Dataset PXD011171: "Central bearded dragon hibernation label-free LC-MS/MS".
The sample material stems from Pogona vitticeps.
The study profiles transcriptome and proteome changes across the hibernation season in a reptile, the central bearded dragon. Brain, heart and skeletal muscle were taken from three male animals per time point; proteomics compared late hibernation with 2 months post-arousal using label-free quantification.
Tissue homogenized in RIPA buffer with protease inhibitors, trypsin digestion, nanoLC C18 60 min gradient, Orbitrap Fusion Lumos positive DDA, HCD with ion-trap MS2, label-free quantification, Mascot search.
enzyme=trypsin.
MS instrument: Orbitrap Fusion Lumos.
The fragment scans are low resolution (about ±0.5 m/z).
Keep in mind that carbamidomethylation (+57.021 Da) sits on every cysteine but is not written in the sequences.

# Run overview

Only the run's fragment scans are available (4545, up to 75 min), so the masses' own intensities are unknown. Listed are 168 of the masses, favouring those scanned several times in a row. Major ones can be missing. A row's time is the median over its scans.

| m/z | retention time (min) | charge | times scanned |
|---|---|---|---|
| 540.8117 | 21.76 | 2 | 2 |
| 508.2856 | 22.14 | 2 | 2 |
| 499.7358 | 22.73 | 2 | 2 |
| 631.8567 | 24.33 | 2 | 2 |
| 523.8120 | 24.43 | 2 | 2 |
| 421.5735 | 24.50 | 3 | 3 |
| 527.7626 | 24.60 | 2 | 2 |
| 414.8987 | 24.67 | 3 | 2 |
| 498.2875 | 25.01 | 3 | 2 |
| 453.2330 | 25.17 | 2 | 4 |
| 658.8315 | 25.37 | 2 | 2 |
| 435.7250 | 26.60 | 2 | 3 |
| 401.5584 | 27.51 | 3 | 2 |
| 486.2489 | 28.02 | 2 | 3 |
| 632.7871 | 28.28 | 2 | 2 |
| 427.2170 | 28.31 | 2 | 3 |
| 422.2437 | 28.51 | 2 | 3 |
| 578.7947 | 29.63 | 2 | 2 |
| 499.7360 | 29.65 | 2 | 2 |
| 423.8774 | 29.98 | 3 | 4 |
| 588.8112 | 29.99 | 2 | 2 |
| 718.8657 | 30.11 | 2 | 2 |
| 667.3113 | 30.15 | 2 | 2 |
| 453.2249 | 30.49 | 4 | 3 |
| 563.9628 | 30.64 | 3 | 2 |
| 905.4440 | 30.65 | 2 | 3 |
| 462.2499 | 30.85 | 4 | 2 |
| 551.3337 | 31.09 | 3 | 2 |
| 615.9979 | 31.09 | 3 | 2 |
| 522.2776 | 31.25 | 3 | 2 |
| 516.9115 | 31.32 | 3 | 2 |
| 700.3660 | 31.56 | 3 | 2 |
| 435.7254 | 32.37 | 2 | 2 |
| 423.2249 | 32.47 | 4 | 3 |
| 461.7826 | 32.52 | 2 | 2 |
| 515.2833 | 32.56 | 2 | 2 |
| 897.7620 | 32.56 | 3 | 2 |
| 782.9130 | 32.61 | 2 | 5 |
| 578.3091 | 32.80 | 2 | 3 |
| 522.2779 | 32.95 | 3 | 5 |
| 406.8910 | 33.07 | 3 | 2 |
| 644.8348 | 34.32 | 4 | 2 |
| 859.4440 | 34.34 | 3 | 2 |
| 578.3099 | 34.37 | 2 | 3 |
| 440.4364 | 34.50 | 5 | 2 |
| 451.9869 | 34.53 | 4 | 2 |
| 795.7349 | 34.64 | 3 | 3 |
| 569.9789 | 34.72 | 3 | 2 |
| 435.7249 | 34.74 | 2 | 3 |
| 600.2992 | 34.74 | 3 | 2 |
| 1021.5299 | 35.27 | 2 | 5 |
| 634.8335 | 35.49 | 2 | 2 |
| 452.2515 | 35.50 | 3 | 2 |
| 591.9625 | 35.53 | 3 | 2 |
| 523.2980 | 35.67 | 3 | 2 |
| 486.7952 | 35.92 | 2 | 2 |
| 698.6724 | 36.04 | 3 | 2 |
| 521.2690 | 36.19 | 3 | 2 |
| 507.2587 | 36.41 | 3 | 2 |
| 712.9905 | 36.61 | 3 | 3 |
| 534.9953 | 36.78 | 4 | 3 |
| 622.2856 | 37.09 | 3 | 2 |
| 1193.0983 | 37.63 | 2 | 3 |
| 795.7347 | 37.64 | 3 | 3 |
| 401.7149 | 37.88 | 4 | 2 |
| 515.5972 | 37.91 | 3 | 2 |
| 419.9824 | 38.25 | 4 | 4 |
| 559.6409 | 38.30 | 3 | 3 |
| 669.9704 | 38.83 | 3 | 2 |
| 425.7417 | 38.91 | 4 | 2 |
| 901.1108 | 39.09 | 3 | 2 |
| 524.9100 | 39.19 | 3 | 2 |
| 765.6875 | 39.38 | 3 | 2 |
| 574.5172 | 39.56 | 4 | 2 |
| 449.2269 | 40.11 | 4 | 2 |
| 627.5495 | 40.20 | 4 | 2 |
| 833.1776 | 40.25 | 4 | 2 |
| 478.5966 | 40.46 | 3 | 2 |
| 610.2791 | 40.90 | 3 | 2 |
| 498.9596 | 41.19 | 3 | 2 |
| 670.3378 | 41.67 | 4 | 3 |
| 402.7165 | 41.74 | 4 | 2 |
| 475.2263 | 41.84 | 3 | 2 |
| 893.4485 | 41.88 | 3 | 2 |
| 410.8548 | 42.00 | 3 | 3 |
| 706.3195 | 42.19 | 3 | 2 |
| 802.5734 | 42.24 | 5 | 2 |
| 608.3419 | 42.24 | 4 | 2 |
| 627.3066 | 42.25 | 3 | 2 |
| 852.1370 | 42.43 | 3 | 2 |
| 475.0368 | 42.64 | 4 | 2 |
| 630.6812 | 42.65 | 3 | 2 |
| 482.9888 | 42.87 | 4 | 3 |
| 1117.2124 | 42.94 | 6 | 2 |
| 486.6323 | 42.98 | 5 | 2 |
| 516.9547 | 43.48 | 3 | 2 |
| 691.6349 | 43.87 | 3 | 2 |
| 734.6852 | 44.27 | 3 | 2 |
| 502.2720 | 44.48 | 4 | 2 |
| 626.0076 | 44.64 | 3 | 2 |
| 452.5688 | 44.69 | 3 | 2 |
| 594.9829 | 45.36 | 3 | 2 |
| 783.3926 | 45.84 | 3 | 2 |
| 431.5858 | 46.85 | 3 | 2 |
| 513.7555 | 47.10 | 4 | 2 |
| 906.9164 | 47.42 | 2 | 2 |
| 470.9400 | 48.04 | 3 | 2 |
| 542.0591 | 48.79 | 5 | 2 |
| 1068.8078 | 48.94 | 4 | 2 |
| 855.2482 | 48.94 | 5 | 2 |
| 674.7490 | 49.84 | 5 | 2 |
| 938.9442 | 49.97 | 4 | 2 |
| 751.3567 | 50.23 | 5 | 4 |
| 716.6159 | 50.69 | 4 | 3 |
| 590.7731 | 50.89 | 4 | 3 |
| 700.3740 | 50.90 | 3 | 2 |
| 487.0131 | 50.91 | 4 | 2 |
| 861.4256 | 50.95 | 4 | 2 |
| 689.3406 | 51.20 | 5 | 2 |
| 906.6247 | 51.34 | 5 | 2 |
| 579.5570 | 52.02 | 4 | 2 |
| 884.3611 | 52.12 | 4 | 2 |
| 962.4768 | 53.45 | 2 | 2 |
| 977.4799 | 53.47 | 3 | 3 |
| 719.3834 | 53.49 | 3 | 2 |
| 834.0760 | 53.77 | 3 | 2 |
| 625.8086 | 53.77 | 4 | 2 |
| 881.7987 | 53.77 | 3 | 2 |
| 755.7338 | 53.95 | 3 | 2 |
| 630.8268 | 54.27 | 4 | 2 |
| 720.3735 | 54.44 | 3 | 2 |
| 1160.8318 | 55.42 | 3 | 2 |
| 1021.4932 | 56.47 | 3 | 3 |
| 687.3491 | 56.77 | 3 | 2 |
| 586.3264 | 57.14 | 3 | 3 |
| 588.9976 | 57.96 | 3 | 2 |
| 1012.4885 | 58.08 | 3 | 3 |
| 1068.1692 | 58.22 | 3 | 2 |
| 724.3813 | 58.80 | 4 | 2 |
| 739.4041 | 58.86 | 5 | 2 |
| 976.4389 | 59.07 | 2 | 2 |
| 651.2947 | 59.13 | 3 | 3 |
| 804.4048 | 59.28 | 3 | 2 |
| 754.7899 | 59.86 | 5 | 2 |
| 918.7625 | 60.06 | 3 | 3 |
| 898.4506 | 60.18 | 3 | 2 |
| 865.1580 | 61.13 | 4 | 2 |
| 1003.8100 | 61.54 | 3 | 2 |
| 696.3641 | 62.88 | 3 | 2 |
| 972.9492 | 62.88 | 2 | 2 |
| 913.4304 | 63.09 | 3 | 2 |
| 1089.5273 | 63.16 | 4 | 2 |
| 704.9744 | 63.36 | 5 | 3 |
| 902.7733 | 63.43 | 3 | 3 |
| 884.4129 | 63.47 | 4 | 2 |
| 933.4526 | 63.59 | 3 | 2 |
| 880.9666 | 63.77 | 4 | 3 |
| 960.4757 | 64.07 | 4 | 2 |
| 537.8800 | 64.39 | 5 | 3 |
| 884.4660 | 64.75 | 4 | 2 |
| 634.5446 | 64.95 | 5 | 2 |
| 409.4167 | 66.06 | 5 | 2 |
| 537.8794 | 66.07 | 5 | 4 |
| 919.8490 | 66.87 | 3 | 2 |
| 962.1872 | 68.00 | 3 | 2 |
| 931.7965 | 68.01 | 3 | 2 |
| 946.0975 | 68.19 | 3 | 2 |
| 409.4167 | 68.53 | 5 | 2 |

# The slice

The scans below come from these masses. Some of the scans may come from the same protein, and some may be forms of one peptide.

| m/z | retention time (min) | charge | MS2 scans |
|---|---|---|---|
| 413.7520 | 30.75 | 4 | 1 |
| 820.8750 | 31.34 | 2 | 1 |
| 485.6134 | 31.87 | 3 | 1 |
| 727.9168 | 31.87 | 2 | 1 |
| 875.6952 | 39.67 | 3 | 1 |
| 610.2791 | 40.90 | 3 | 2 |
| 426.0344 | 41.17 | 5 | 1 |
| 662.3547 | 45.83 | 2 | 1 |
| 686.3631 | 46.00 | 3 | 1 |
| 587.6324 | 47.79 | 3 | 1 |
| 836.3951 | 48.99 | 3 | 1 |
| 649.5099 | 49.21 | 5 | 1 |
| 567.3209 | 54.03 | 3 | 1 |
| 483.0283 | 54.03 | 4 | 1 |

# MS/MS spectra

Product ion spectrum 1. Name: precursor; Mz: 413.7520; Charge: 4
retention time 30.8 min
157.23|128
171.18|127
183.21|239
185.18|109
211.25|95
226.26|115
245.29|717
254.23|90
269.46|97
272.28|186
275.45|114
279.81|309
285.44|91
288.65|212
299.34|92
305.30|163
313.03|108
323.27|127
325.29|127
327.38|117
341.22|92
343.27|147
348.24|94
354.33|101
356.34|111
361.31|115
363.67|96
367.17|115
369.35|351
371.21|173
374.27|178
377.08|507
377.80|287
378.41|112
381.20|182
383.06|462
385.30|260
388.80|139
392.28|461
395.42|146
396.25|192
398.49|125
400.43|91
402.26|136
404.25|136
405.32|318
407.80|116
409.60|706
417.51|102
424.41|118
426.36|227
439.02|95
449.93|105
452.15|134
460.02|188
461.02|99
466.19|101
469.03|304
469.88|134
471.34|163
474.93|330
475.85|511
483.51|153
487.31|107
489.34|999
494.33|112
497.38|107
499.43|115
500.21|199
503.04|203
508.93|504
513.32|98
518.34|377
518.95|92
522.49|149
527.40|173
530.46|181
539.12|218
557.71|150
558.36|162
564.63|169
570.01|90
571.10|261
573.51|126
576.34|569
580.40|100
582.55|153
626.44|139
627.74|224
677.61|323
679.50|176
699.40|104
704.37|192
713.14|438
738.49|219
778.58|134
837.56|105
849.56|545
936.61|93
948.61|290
Possible sequences: unknown

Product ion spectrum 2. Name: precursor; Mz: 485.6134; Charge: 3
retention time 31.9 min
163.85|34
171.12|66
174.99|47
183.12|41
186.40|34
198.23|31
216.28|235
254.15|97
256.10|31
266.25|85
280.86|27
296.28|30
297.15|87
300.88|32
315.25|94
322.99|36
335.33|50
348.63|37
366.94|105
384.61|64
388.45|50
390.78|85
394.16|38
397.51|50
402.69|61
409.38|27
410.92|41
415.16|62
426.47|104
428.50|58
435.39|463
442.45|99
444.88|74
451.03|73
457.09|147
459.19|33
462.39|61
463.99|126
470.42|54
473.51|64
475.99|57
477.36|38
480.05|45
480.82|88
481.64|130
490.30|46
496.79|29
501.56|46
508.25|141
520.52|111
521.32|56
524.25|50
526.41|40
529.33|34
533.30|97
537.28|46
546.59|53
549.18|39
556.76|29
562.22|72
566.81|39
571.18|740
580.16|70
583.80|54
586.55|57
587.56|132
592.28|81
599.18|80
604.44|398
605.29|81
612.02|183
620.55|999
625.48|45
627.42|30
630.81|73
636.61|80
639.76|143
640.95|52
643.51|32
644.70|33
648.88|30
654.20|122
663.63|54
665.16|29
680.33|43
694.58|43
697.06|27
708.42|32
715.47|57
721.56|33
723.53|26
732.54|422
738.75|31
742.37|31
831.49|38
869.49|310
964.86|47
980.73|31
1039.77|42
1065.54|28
Possible sequences:
- SKVTAVHKANIMR: 99%
Source protein: Isocitrate dehydrogenase [NAD] subunit, mitochondrial (IDH3A, A0A6J0T351)
Ion assignments: b2 at 216.28, b3-H2O at 297.15, b3 at 315.25, y6++ at 366.94, b8++ at 426.47, y7++ at 435.39, y12+++ at 457.09, y9++ at 520.52, y4 at 533.30, y10++ at 571.18, y5 at 604.44, y5 13C at 605.29, y11++ at 620.55, b7 at 723.53, y6 at 732.54, y7 at 869.49, y9 at 1039.77

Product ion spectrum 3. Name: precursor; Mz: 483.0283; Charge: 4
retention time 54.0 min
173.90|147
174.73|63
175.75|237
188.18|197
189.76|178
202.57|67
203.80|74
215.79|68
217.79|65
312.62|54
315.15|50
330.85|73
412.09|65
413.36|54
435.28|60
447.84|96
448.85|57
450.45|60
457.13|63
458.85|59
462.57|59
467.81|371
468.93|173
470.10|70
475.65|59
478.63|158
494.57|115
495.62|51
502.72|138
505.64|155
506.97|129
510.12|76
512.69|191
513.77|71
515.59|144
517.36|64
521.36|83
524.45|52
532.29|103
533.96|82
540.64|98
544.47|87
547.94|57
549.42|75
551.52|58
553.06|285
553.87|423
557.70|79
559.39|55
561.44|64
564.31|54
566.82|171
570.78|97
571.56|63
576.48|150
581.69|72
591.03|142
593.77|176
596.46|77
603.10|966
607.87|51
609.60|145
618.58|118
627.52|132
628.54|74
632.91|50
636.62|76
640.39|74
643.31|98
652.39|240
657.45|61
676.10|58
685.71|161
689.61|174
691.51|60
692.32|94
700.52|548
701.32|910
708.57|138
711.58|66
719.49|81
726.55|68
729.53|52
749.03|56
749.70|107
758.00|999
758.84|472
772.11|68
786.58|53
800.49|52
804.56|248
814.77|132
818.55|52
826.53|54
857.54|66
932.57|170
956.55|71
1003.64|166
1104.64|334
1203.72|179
Possible sequences:
- SLTLDPVVTAKDIEAKTK: 99%
Source protein: Heat shock 70 kDa protein 4 (HSPA4, A0A6J0UM87)
Ion assignments: precursor-H2O++++ at 478.63, y9++ at 502.72, y10++ at 553.06, y5-NH3 at 559.39, y5 at 576.48, b6 at 627.52, y6 at 689.61, y13++ at 700.52, b7 at 726.55, y14++ at 758.00, y7 at 804.56, y15++ at 814.77, y8 at 932.57, y9 at 1003.64, y10 at 1104.64, y11 at 1203.72

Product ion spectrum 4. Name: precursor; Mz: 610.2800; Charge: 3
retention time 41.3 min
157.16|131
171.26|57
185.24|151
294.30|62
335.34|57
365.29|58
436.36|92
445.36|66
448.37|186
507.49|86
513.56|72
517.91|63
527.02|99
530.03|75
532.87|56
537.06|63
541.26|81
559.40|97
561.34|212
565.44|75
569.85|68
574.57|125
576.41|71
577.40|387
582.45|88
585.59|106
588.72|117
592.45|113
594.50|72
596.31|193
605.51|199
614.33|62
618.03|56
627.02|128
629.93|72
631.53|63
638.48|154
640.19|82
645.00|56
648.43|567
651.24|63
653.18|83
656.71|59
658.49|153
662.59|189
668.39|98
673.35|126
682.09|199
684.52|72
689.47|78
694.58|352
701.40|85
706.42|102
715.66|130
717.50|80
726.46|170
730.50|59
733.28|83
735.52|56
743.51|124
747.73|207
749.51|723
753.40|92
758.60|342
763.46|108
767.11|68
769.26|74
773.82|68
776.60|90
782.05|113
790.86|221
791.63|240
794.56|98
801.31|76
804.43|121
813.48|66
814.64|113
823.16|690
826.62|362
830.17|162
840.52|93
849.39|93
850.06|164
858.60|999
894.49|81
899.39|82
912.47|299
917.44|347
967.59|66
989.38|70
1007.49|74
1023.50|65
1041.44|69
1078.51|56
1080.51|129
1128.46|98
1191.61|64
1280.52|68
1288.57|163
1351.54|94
Possible sequences:
- LGGNAKCSEYTAEICR: 99%
Source protein: Isocitrate dehydrogenase [NAD] subunit, mitochondrial (IDH3A, A0A6J0T351)
Ion assignments: y1-H2O at 157.16, b2 at 171.26, y2 at 335.34, y3 at 448.37, y4-H2O at 559.40, y4 at 577.40, b11-H2O++ at 582.45, b12-H2O++ at 618.03, b12++ at 627.02, y10++ at 645.00, y5 at 648.43, b7 at 701.40, y12-H2O++ at 735.52, y6 at 749.51, y14++ at 830.17, y15++ at 858.60, y7-H2O at 894.49, y7 at 912.47, b9 at 917.44, y8 at 1041.44, b10 at 1080.51, y9 at 1128.46, y10 at 1288.57

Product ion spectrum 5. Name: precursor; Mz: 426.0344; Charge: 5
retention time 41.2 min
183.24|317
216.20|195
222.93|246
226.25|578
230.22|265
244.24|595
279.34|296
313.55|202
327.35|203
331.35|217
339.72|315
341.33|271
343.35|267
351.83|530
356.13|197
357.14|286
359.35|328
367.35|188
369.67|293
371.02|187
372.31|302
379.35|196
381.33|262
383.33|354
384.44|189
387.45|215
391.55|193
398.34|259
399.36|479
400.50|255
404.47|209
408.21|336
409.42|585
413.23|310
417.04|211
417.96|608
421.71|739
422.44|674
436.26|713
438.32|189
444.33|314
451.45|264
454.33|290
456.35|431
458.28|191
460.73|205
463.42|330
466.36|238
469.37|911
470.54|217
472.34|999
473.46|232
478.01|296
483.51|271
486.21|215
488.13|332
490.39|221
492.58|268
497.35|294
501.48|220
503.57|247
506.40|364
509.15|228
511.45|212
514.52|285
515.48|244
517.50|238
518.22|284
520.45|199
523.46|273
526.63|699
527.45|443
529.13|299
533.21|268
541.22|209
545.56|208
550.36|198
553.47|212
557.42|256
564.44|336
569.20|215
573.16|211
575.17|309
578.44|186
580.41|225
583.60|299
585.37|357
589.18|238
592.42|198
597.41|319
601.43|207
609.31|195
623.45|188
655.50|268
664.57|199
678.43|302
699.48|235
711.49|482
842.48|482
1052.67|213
Possible sequences:
- TKELINTCNPIMNKPKPK: 99%
Source protein: Heat shock 70 kDa protein 4 (HSPA4, A0A6J0UM87)
Ion assignments: y2-H2O at 226.25, b2 at 230.22, y2 at 244.24, y9+++ at 351.83, b3 at 359.35, y3 at 372.31, precursor-H2O^5 at 422.44, b4-H2O at 454.33, y4 at 469.37, y4 13C at 470.54, b4 at 472.34, b4 13C at 473.46, a5 at 557.42, y5-NH3 at 580.41, b5 at 585.37, y5 at 597.41, b6 at 699.48, y6 at 711.49, y7 at 842.48, y9 at 1052.67

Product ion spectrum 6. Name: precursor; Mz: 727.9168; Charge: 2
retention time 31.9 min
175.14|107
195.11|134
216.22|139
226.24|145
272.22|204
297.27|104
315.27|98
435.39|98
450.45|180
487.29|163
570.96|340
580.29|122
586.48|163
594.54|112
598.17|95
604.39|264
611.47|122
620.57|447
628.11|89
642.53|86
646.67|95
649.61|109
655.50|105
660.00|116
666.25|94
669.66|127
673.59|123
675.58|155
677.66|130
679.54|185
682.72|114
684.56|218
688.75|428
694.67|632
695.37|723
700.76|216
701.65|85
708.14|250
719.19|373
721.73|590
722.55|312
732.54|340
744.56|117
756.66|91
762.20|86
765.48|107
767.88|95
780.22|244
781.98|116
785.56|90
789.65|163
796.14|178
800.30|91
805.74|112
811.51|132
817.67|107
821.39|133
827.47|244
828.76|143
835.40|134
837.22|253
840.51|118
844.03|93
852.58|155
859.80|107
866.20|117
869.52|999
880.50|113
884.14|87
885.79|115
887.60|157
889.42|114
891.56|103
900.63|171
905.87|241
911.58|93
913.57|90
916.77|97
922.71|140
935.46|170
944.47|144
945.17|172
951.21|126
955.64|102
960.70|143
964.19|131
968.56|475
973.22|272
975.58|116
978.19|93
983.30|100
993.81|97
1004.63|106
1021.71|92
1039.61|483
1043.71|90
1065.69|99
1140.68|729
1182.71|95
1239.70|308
The same neutral mass as scan 2, in a different charge state and at about the same time. Shared peaks include that scan's b3, y5, y6, y7, y7++, y9, y10++ and y11++.
Possible sequences:
- SKVTAVHKANIMR: 99%
Source protein: Isocitrate dehydrogenase [NAD] subunit, mitochondrial (IDH3A, A0A6J0T351)
Ion assignments: y1 at 175.14, b2 at 216.22, b3-H2O at 297.27, b3 at 315.27, y7++ at 435.39, b5 at 487.29, y10++ at 570.96, b6 at 586.48, y5 at 604.39, y11++ at 620.57, y12++ at 684.56, precursor-H2O++ at 719.19, y6 at 732.54, y7 at 869.52, y8 at 968.56, y9 at 1039.61, y10 at 1140.68, y11 at 1239.70

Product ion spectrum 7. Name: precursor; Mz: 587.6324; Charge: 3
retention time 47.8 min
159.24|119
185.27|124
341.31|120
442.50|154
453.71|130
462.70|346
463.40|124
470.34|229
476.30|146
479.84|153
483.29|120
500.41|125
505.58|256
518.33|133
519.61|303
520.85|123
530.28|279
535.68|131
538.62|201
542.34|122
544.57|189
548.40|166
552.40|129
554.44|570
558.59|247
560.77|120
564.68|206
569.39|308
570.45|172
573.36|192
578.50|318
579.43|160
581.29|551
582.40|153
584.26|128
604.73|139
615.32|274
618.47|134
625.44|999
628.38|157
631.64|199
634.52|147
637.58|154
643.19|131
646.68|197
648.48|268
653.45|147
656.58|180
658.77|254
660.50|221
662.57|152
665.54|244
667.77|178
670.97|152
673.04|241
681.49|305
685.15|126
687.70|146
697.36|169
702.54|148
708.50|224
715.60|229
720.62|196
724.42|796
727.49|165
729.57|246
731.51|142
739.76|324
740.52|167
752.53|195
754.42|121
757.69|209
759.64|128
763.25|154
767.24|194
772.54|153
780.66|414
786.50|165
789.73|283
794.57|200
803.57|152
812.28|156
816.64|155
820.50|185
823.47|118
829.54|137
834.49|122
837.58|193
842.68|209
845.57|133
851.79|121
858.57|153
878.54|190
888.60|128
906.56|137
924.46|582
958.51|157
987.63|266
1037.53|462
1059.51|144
Possible sequences:
- KHEAIETDIVAYSER: 99%
Source protein: Spectrin beta chain (SPTBN2, A0ABM5F3V8)
Ion assignments: b8++ at 462.70, b9++ at 519.61, y4 at 554.44, y5 at 625.44, y11++ at 648.48, b6 at 708.50, y6 at 724.42, b13++ at 729.57, y7 at 837.58, b8 at 924.46, b9 at 1037.53

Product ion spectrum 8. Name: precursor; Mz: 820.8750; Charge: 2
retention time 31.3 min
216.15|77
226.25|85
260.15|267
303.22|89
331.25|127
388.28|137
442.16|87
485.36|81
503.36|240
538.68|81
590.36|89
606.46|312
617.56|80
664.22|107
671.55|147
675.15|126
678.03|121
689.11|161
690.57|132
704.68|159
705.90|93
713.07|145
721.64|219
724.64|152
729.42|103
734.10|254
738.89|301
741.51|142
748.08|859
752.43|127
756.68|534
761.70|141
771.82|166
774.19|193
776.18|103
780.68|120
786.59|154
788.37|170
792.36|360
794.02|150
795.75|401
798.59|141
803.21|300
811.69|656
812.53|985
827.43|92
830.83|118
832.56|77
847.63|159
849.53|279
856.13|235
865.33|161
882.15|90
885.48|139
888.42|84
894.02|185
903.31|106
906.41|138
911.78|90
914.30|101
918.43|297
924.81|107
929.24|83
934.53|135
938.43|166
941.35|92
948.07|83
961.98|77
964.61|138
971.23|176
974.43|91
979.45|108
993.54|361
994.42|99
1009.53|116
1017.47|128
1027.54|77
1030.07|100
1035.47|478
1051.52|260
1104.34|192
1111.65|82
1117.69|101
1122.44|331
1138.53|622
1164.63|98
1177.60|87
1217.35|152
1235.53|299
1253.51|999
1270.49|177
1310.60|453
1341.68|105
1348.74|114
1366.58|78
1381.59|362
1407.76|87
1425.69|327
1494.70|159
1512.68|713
Possible sequences:
- KSDGDSSDQDSMKLK: 99%
Source protein: Actin-binding LIM protein 2 (ABLIM2, A0A6J0UTC9)
Ion assignments: b2 at 216.15, y2 at 260.15, a3 at 303.22, b3 at 331.25, y3 or b4 at 388.28, b5 at 503.36, b6 at 590.36, y5 at 606.46, b14++ or y14-H2O++ at 748.08, y14++ at 756.68, b8 at 792.36, precursor-H2O++ at 811.69, y7-NH3 at 832.56, y7 at 849.53, y8 at 964.61, b10-H2O at 1017.47, b10 at 1035.47, y9 at 1051.52, b11 at 1122.44, y10 at 1138.53, b12-H2O or y11-H2O at 1235.53, y11 or b12 at 1253.51, y12 at 1310.60, b13 at 1381.59, y13 at 1425.69, b14 at 1494.70, y14 at 1512.68

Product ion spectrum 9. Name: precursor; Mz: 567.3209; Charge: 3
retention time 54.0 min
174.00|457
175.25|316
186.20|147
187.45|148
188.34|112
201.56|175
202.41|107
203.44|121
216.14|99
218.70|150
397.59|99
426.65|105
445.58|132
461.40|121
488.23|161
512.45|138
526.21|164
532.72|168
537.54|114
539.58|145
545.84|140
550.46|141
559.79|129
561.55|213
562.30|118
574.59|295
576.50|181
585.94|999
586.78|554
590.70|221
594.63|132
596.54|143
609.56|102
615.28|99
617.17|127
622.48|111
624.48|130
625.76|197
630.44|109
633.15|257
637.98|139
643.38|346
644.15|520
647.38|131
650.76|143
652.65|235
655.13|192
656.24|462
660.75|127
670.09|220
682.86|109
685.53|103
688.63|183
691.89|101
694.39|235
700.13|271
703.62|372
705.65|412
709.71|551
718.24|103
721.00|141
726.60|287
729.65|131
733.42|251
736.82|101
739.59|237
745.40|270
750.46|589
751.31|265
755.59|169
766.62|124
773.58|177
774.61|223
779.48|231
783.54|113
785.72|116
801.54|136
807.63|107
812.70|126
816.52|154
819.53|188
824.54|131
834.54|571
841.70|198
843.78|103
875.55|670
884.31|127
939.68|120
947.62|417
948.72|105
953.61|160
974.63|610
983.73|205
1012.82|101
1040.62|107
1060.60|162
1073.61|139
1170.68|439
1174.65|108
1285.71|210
Relative to scan 3, this peptide measures about 229.14 Da lighter. Recurring here: scan 3's b7. Shifted by that mass, divided by the ion's charge: scan 3's y8 to 703.62 (y6 here), y9 to 774.61 (y7 here), y10 to 875.55 (y8 here), y11 to 974.63 (y9 here), y13++ to 585.94 (y11++ here).
Possible sequences:
- SLTLDPVVTAKDIEAK: 99%
Source protein: Heat shock 70 kDa protein 4 (HSPA4, A0A6J0UM87)
Ion assignments: y10++ at 537.54, precursor-H2O+++ at 561.55, y11++ at 585.94, y12++ at 643.38, y13++ at 700.13, y6 at 703.62, b7 at 726.60, y14++ at 750.46, y7 at 774.61, y8 at 875.55, y9 at 974.63, y10 at 1073.61, y11 at 1170.68, y12 at 1285.71

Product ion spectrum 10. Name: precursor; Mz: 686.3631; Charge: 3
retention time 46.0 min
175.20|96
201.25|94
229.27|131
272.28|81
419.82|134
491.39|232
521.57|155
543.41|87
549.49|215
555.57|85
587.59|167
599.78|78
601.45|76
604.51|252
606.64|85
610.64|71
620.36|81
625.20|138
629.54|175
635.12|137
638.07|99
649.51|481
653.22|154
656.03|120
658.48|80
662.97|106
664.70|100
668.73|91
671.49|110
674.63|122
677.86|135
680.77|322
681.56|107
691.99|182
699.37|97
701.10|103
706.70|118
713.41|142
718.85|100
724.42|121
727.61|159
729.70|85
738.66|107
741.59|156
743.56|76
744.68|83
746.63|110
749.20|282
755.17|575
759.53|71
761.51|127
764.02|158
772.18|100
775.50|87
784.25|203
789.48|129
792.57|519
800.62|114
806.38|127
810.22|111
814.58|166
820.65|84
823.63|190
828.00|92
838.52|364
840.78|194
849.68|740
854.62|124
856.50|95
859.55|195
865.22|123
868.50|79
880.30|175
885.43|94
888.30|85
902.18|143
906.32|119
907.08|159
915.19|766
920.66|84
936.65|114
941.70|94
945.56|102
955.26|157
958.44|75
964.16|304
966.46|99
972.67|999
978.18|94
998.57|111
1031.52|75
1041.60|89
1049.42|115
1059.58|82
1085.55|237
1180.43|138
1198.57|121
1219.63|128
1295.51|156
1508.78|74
Possible sequences:
- ALINHPNVISCPHLGASTR: 99%
Source protein: D-3-phosphoglycerate dehydrogenase (PHGDH, A0A6J0V9D8)
Ion assignments: y1 at 175.20, y8++ at 419.82, y5 at 491.39, b10-H2O++ at 521.57, y10++ at 543.41, b5 or y15+++ at 549.49, y11++ at 599.78, b11-H2O++ at 601.45, y6 at 604.51, b11++ at 610.64, y12++ at 649.51, precursor-H2O+++ at 680.77, y13++ at 706.70, y7-NH3 at 724.42, b13++ at 727.61, y7 at 741.59, b7-NH3 at 743.56, y14++ at 755.17, b14++ at 784.25, y15++ at 823.63, y8 at 838.52, b8 at 859.55, b9 at 972.67, y9 at 998.57, y10 at 1085.55, b11 at 1219.63, y14 at 1508.78

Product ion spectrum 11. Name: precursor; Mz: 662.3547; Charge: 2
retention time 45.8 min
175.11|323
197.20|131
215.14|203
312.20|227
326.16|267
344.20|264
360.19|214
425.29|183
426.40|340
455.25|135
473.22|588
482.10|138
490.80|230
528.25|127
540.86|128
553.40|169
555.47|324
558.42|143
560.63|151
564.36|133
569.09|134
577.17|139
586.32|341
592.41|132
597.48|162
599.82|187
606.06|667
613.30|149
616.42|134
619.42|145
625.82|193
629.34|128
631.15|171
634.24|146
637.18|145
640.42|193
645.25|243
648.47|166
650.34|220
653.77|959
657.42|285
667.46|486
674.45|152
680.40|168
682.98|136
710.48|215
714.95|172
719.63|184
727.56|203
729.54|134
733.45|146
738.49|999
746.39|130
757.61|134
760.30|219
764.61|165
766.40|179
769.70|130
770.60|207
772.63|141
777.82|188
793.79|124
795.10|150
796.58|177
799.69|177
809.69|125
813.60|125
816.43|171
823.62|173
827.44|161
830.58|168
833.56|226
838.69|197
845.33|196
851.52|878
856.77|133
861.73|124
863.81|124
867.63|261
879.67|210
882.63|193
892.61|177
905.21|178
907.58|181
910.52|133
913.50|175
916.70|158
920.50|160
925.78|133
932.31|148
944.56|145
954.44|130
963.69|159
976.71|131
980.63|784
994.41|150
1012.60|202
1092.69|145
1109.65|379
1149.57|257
Possible sequences:
- (+42.01)-ATEELANKLHR: 99%
Source protein: EF-hand domain-containing protein D2 isoform X1 (EFHD2, A0A6J0SPJ4)
Ion assignments: y1 at 175.11, b2-H2O at 197.20, b2 at 215.14, y2 at 312.20, b3-H2O at 326.16, b3 at 344.20, y3 at 425.29, y7++ at 426.40, b4-H2O at 455.25, b4 at 473.22, y4 at 553.40, y9++ at 555.47, b5 at 586.32, y10++ at 606.06, precursor-H2O++ at 653.77, b6 at 657.42, y5 at 667.46, y6 at 738.49, y7 at 851.52, y8 at 980.63, b9 at 1012.60, y9 at 1109.65, b10 at 1149.57

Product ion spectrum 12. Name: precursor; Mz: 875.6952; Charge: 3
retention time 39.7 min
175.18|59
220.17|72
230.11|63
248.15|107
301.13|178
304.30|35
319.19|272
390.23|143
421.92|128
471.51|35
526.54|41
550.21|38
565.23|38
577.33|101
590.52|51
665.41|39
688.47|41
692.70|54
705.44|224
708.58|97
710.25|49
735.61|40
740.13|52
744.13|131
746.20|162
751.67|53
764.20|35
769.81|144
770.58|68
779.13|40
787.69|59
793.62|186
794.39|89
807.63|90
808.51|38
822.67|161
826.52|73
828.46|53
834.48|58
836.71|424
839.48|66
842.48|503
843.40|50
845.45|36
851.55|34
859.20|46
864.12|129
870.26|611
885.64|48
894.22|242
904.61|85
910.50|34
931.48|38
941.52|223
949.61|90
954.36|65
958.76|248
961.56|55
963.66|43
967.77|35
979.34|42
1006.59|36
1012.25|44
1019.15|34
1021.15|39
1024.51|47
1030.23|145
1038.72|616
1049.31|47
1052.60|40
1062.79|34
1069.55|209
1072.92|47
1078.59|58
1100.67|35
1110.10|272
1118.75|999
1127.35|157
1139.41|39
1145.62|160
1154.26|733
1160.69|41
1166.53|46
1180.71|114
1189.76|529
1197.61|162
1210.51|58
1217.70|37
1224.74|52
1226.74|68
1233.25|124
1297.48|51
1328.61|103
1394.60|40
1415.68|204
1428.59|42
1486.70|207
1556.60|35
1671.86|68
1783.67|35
Possible sequences:
- CSAACCEDGKASMQQVHQCIER: 99%
Source protein: Protein FAM136A (FAM136A, A0ABM5EQ42)
Ion assignments: y1 at 175.18, a2 at 220.17, b2-H2O at 230.11, b2 at 248.15, b3-H2O at 301.13, y2 at 304.30, b3 at 319.19, b4 at 390.23, y6++ at 421.92, b5 at 550.21, y4 at 577.33, y5 at 705.44, y11++ at 708.58, b6 at 710.25, y12++ at 744.13, y18+++ at 746.20, b14-H2O++ or y19+++ at 769.81, y20+++ at 793.62, y21+++ at 822.67, y14++ at 836.71, y6 at 842.48, y6 13C at 843.40, y15++ at 894.22, y7 at 941.52, y16-H2O++ at 949.61, b8 at 954.36, y16++ at 958.76, y17++ at 1038.72, y8-NH3 at 1052.60, y8 at 1069.55, y18++ at 1118.75, b10 at 1139.41, y19++ at 1154.26, y20-H2O++ or y9-NH3 at 1180.71, y20++ at 1189.76, y9 at 1197.61, b11 at 1210.51, y21++ at 1233.25, b12 at 1297.48, y10 at 1328.61, y11 at 1415.68, b13 at 1428.59, y12 at 1486.70, b14 at 1556.60, y14 at 1671.86, b16 at 1783.67

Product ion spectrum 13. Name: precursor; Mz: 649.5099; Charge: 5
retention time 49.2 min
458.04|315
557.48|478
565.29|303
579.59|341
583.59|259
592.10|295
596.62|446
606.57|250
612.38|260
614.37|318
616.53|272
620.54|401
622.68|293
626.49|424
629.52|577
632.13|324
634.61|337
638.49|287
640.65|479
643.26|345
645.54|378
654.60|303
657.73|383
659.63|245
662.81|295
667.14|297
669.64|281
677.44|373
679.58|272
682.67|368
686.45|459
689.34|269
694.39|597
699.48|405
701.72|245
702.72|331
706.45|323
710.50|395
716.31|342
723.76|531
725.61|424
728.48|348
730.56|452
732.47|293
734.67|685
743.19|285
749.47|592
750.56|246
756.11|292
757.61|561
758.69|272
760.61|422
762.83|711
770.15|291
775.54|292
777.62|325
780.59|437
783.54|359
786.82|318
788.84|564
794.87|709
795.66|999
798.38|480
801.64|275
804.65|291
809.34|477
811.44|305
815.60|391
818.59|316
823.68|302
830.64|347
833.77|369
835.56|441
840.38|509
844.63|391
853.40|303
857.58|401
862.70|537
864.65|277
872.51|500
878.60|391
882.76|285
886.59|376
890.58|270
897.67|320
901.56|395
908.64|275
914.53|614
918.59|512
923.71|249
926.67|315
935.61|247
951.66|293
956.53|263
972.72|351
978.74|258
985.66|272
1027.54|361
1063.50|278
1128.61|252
Possible sequences:
- VSSSCLDLPDSTEEKGAPIETLGYHHASSR: 99%
Source protein: LOW QUALITY PROTEIN: regulation of nuclear pre-mRNA domain-containing protein 2 (RPRD2, A0ABM5F401)
Ion assignments: y5 at 557.48, y6 at 694.39, b7 at 749.47, b7 13C at 750.56, y14++ at 770.15, y7 at 857.58, y16++ or b8 at 862.70, y8 at 914.53, y9 at 1027.54, y10 at 1128.61

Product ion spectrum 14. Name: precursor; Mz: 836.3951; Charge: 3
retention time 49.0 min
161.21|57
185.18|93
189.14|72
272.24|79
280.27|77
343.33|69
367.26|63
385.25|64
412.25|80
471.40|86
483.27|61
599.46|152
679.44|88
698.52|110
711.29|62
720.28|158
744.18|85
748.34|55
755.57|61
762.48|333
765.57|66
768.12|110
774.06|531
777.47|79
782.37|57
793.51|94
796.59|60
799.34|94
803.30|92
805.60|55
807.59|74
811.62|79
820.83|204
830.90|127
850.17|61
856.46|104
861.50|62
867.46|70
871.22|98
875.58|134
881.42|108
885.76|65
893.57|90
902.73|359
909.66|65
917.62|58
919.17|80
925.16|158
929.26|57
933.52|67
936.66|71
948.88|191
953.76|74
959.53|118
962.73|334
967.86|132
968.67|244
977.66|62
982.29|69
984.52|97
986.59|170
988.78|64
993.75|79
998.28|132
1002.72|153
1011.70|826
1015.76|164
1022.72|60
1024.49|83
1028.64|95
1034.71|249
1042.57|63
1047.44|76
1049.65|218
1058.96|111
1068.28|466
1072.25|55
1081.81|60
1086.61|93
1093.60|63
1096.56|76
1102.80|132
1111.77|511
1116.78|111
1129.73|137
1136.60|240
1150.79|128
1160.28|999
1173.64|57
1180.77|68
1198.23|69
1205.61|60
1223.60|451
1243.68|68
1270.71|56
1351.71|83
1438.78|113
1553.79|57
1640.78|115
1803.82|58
Possible sequences:
- STPSLSMYSDSKSSSSLYQQAPR: 99%
Source protein: Actin-binding LIM protein 2 (ABLIM2, A0A6J0UTC9)
Ion assignments: a2 at 161.21, b2 at 189.14, y2 at 272.24, y3 at 343.33, y4 at 471.40, y5 at 599.46, y13++ at 720.28, y6 at 762.48, y14++ at 777.47, y15++ at 820.83, b8 at 867.46, y7 at 875.58, y16-H2O++ at 893.57, y16++ at 902.73, y8 at 962.73, y17++ at 967.86, y18-H2O++ at 1002.72, y18++ at 1011.70, y9 at 1049.65, y19++ at 1068.28, y20-H2O++ at 1102.80, y20++ at 1111.77, y10 at 1136.60, y21++ at 1160.28, y11 at 1223.60, y12 at 1351.71, y13 at 1438.78, y14 at 1553.79, y15 at 1640.78, y16 at 1803.82

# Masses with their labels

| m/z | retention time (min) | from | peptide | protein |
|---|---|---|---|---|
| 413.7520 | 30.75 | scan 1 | not assigned | - |
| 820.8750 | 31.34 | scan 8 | KSDGDSSDQDSMKLK | ABLIM2 |
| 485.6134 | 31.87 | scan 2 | SKVTAVHKANIMR | IDH3A |
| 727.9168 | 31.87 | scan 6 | SKVTAVHKANIMR | IDH3A |
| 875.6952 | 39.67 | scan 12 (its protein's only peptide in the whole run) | CSAACCEDGKASMQQVHQCIER | FAM136A (rests on one peptide) |
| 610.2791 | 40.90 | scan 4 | LGGNAKCSEYTAEICR | IDH3A |
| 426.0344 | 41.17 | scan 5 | TKELINTCNPIMNKPKPK | HSPA4 |
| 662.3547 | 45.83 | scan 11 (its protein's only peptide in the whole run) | (+42.01)-ATEELANKLHR | EFHD2 (rests on one peptide) |
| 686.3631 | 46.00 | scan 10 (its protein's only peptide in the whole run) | ALINHPNVISCPHLGASTR | PHGDH (rests on one peptide) |
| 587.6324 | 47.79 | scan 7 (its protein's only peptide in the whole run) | KHEAIETDIVAYSER | SPTBN2 (rests on one peptide) |
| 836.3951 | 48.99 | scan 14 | STPSLSMYSDSKSSSSLYQQAPR | ABLIM2 |
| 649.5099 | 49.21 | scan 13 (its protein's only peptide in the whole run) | VSSSCLDLPDSTEEKGAPIETLGYHHASSR | RPRD2 (rests on one peptide) |
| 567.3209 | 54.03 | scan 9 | SLTLDPVVTAKDIEAK | HSPA4 |
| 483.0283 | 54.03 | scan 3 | SLTLDPVVTAKDIEAKTK | HSPA4 |

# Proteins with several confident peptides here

- Scans 2, 4 and 6: 2 peptides of Isocitrate dehydrogenase [NAD] subunit, mitochondrial (IDH3A, A0A6J0T351). These scans cover residues 192-204 and 344-359 of its 365 residues.
- Scans 3, 5 and 9: 3 peptides of Heat shock 70 kDa protein 4 (HSPA4, A0A6J0UM87). These scans cover residues 768-801 of its 853 residues.
- Scans 8 and 14: 2 peptides of Actin-binding LIM protein 2 (ABLIM2, A0A6J0UTC9). These scans cover residues 431-453 and 480-494 of its 645 residues.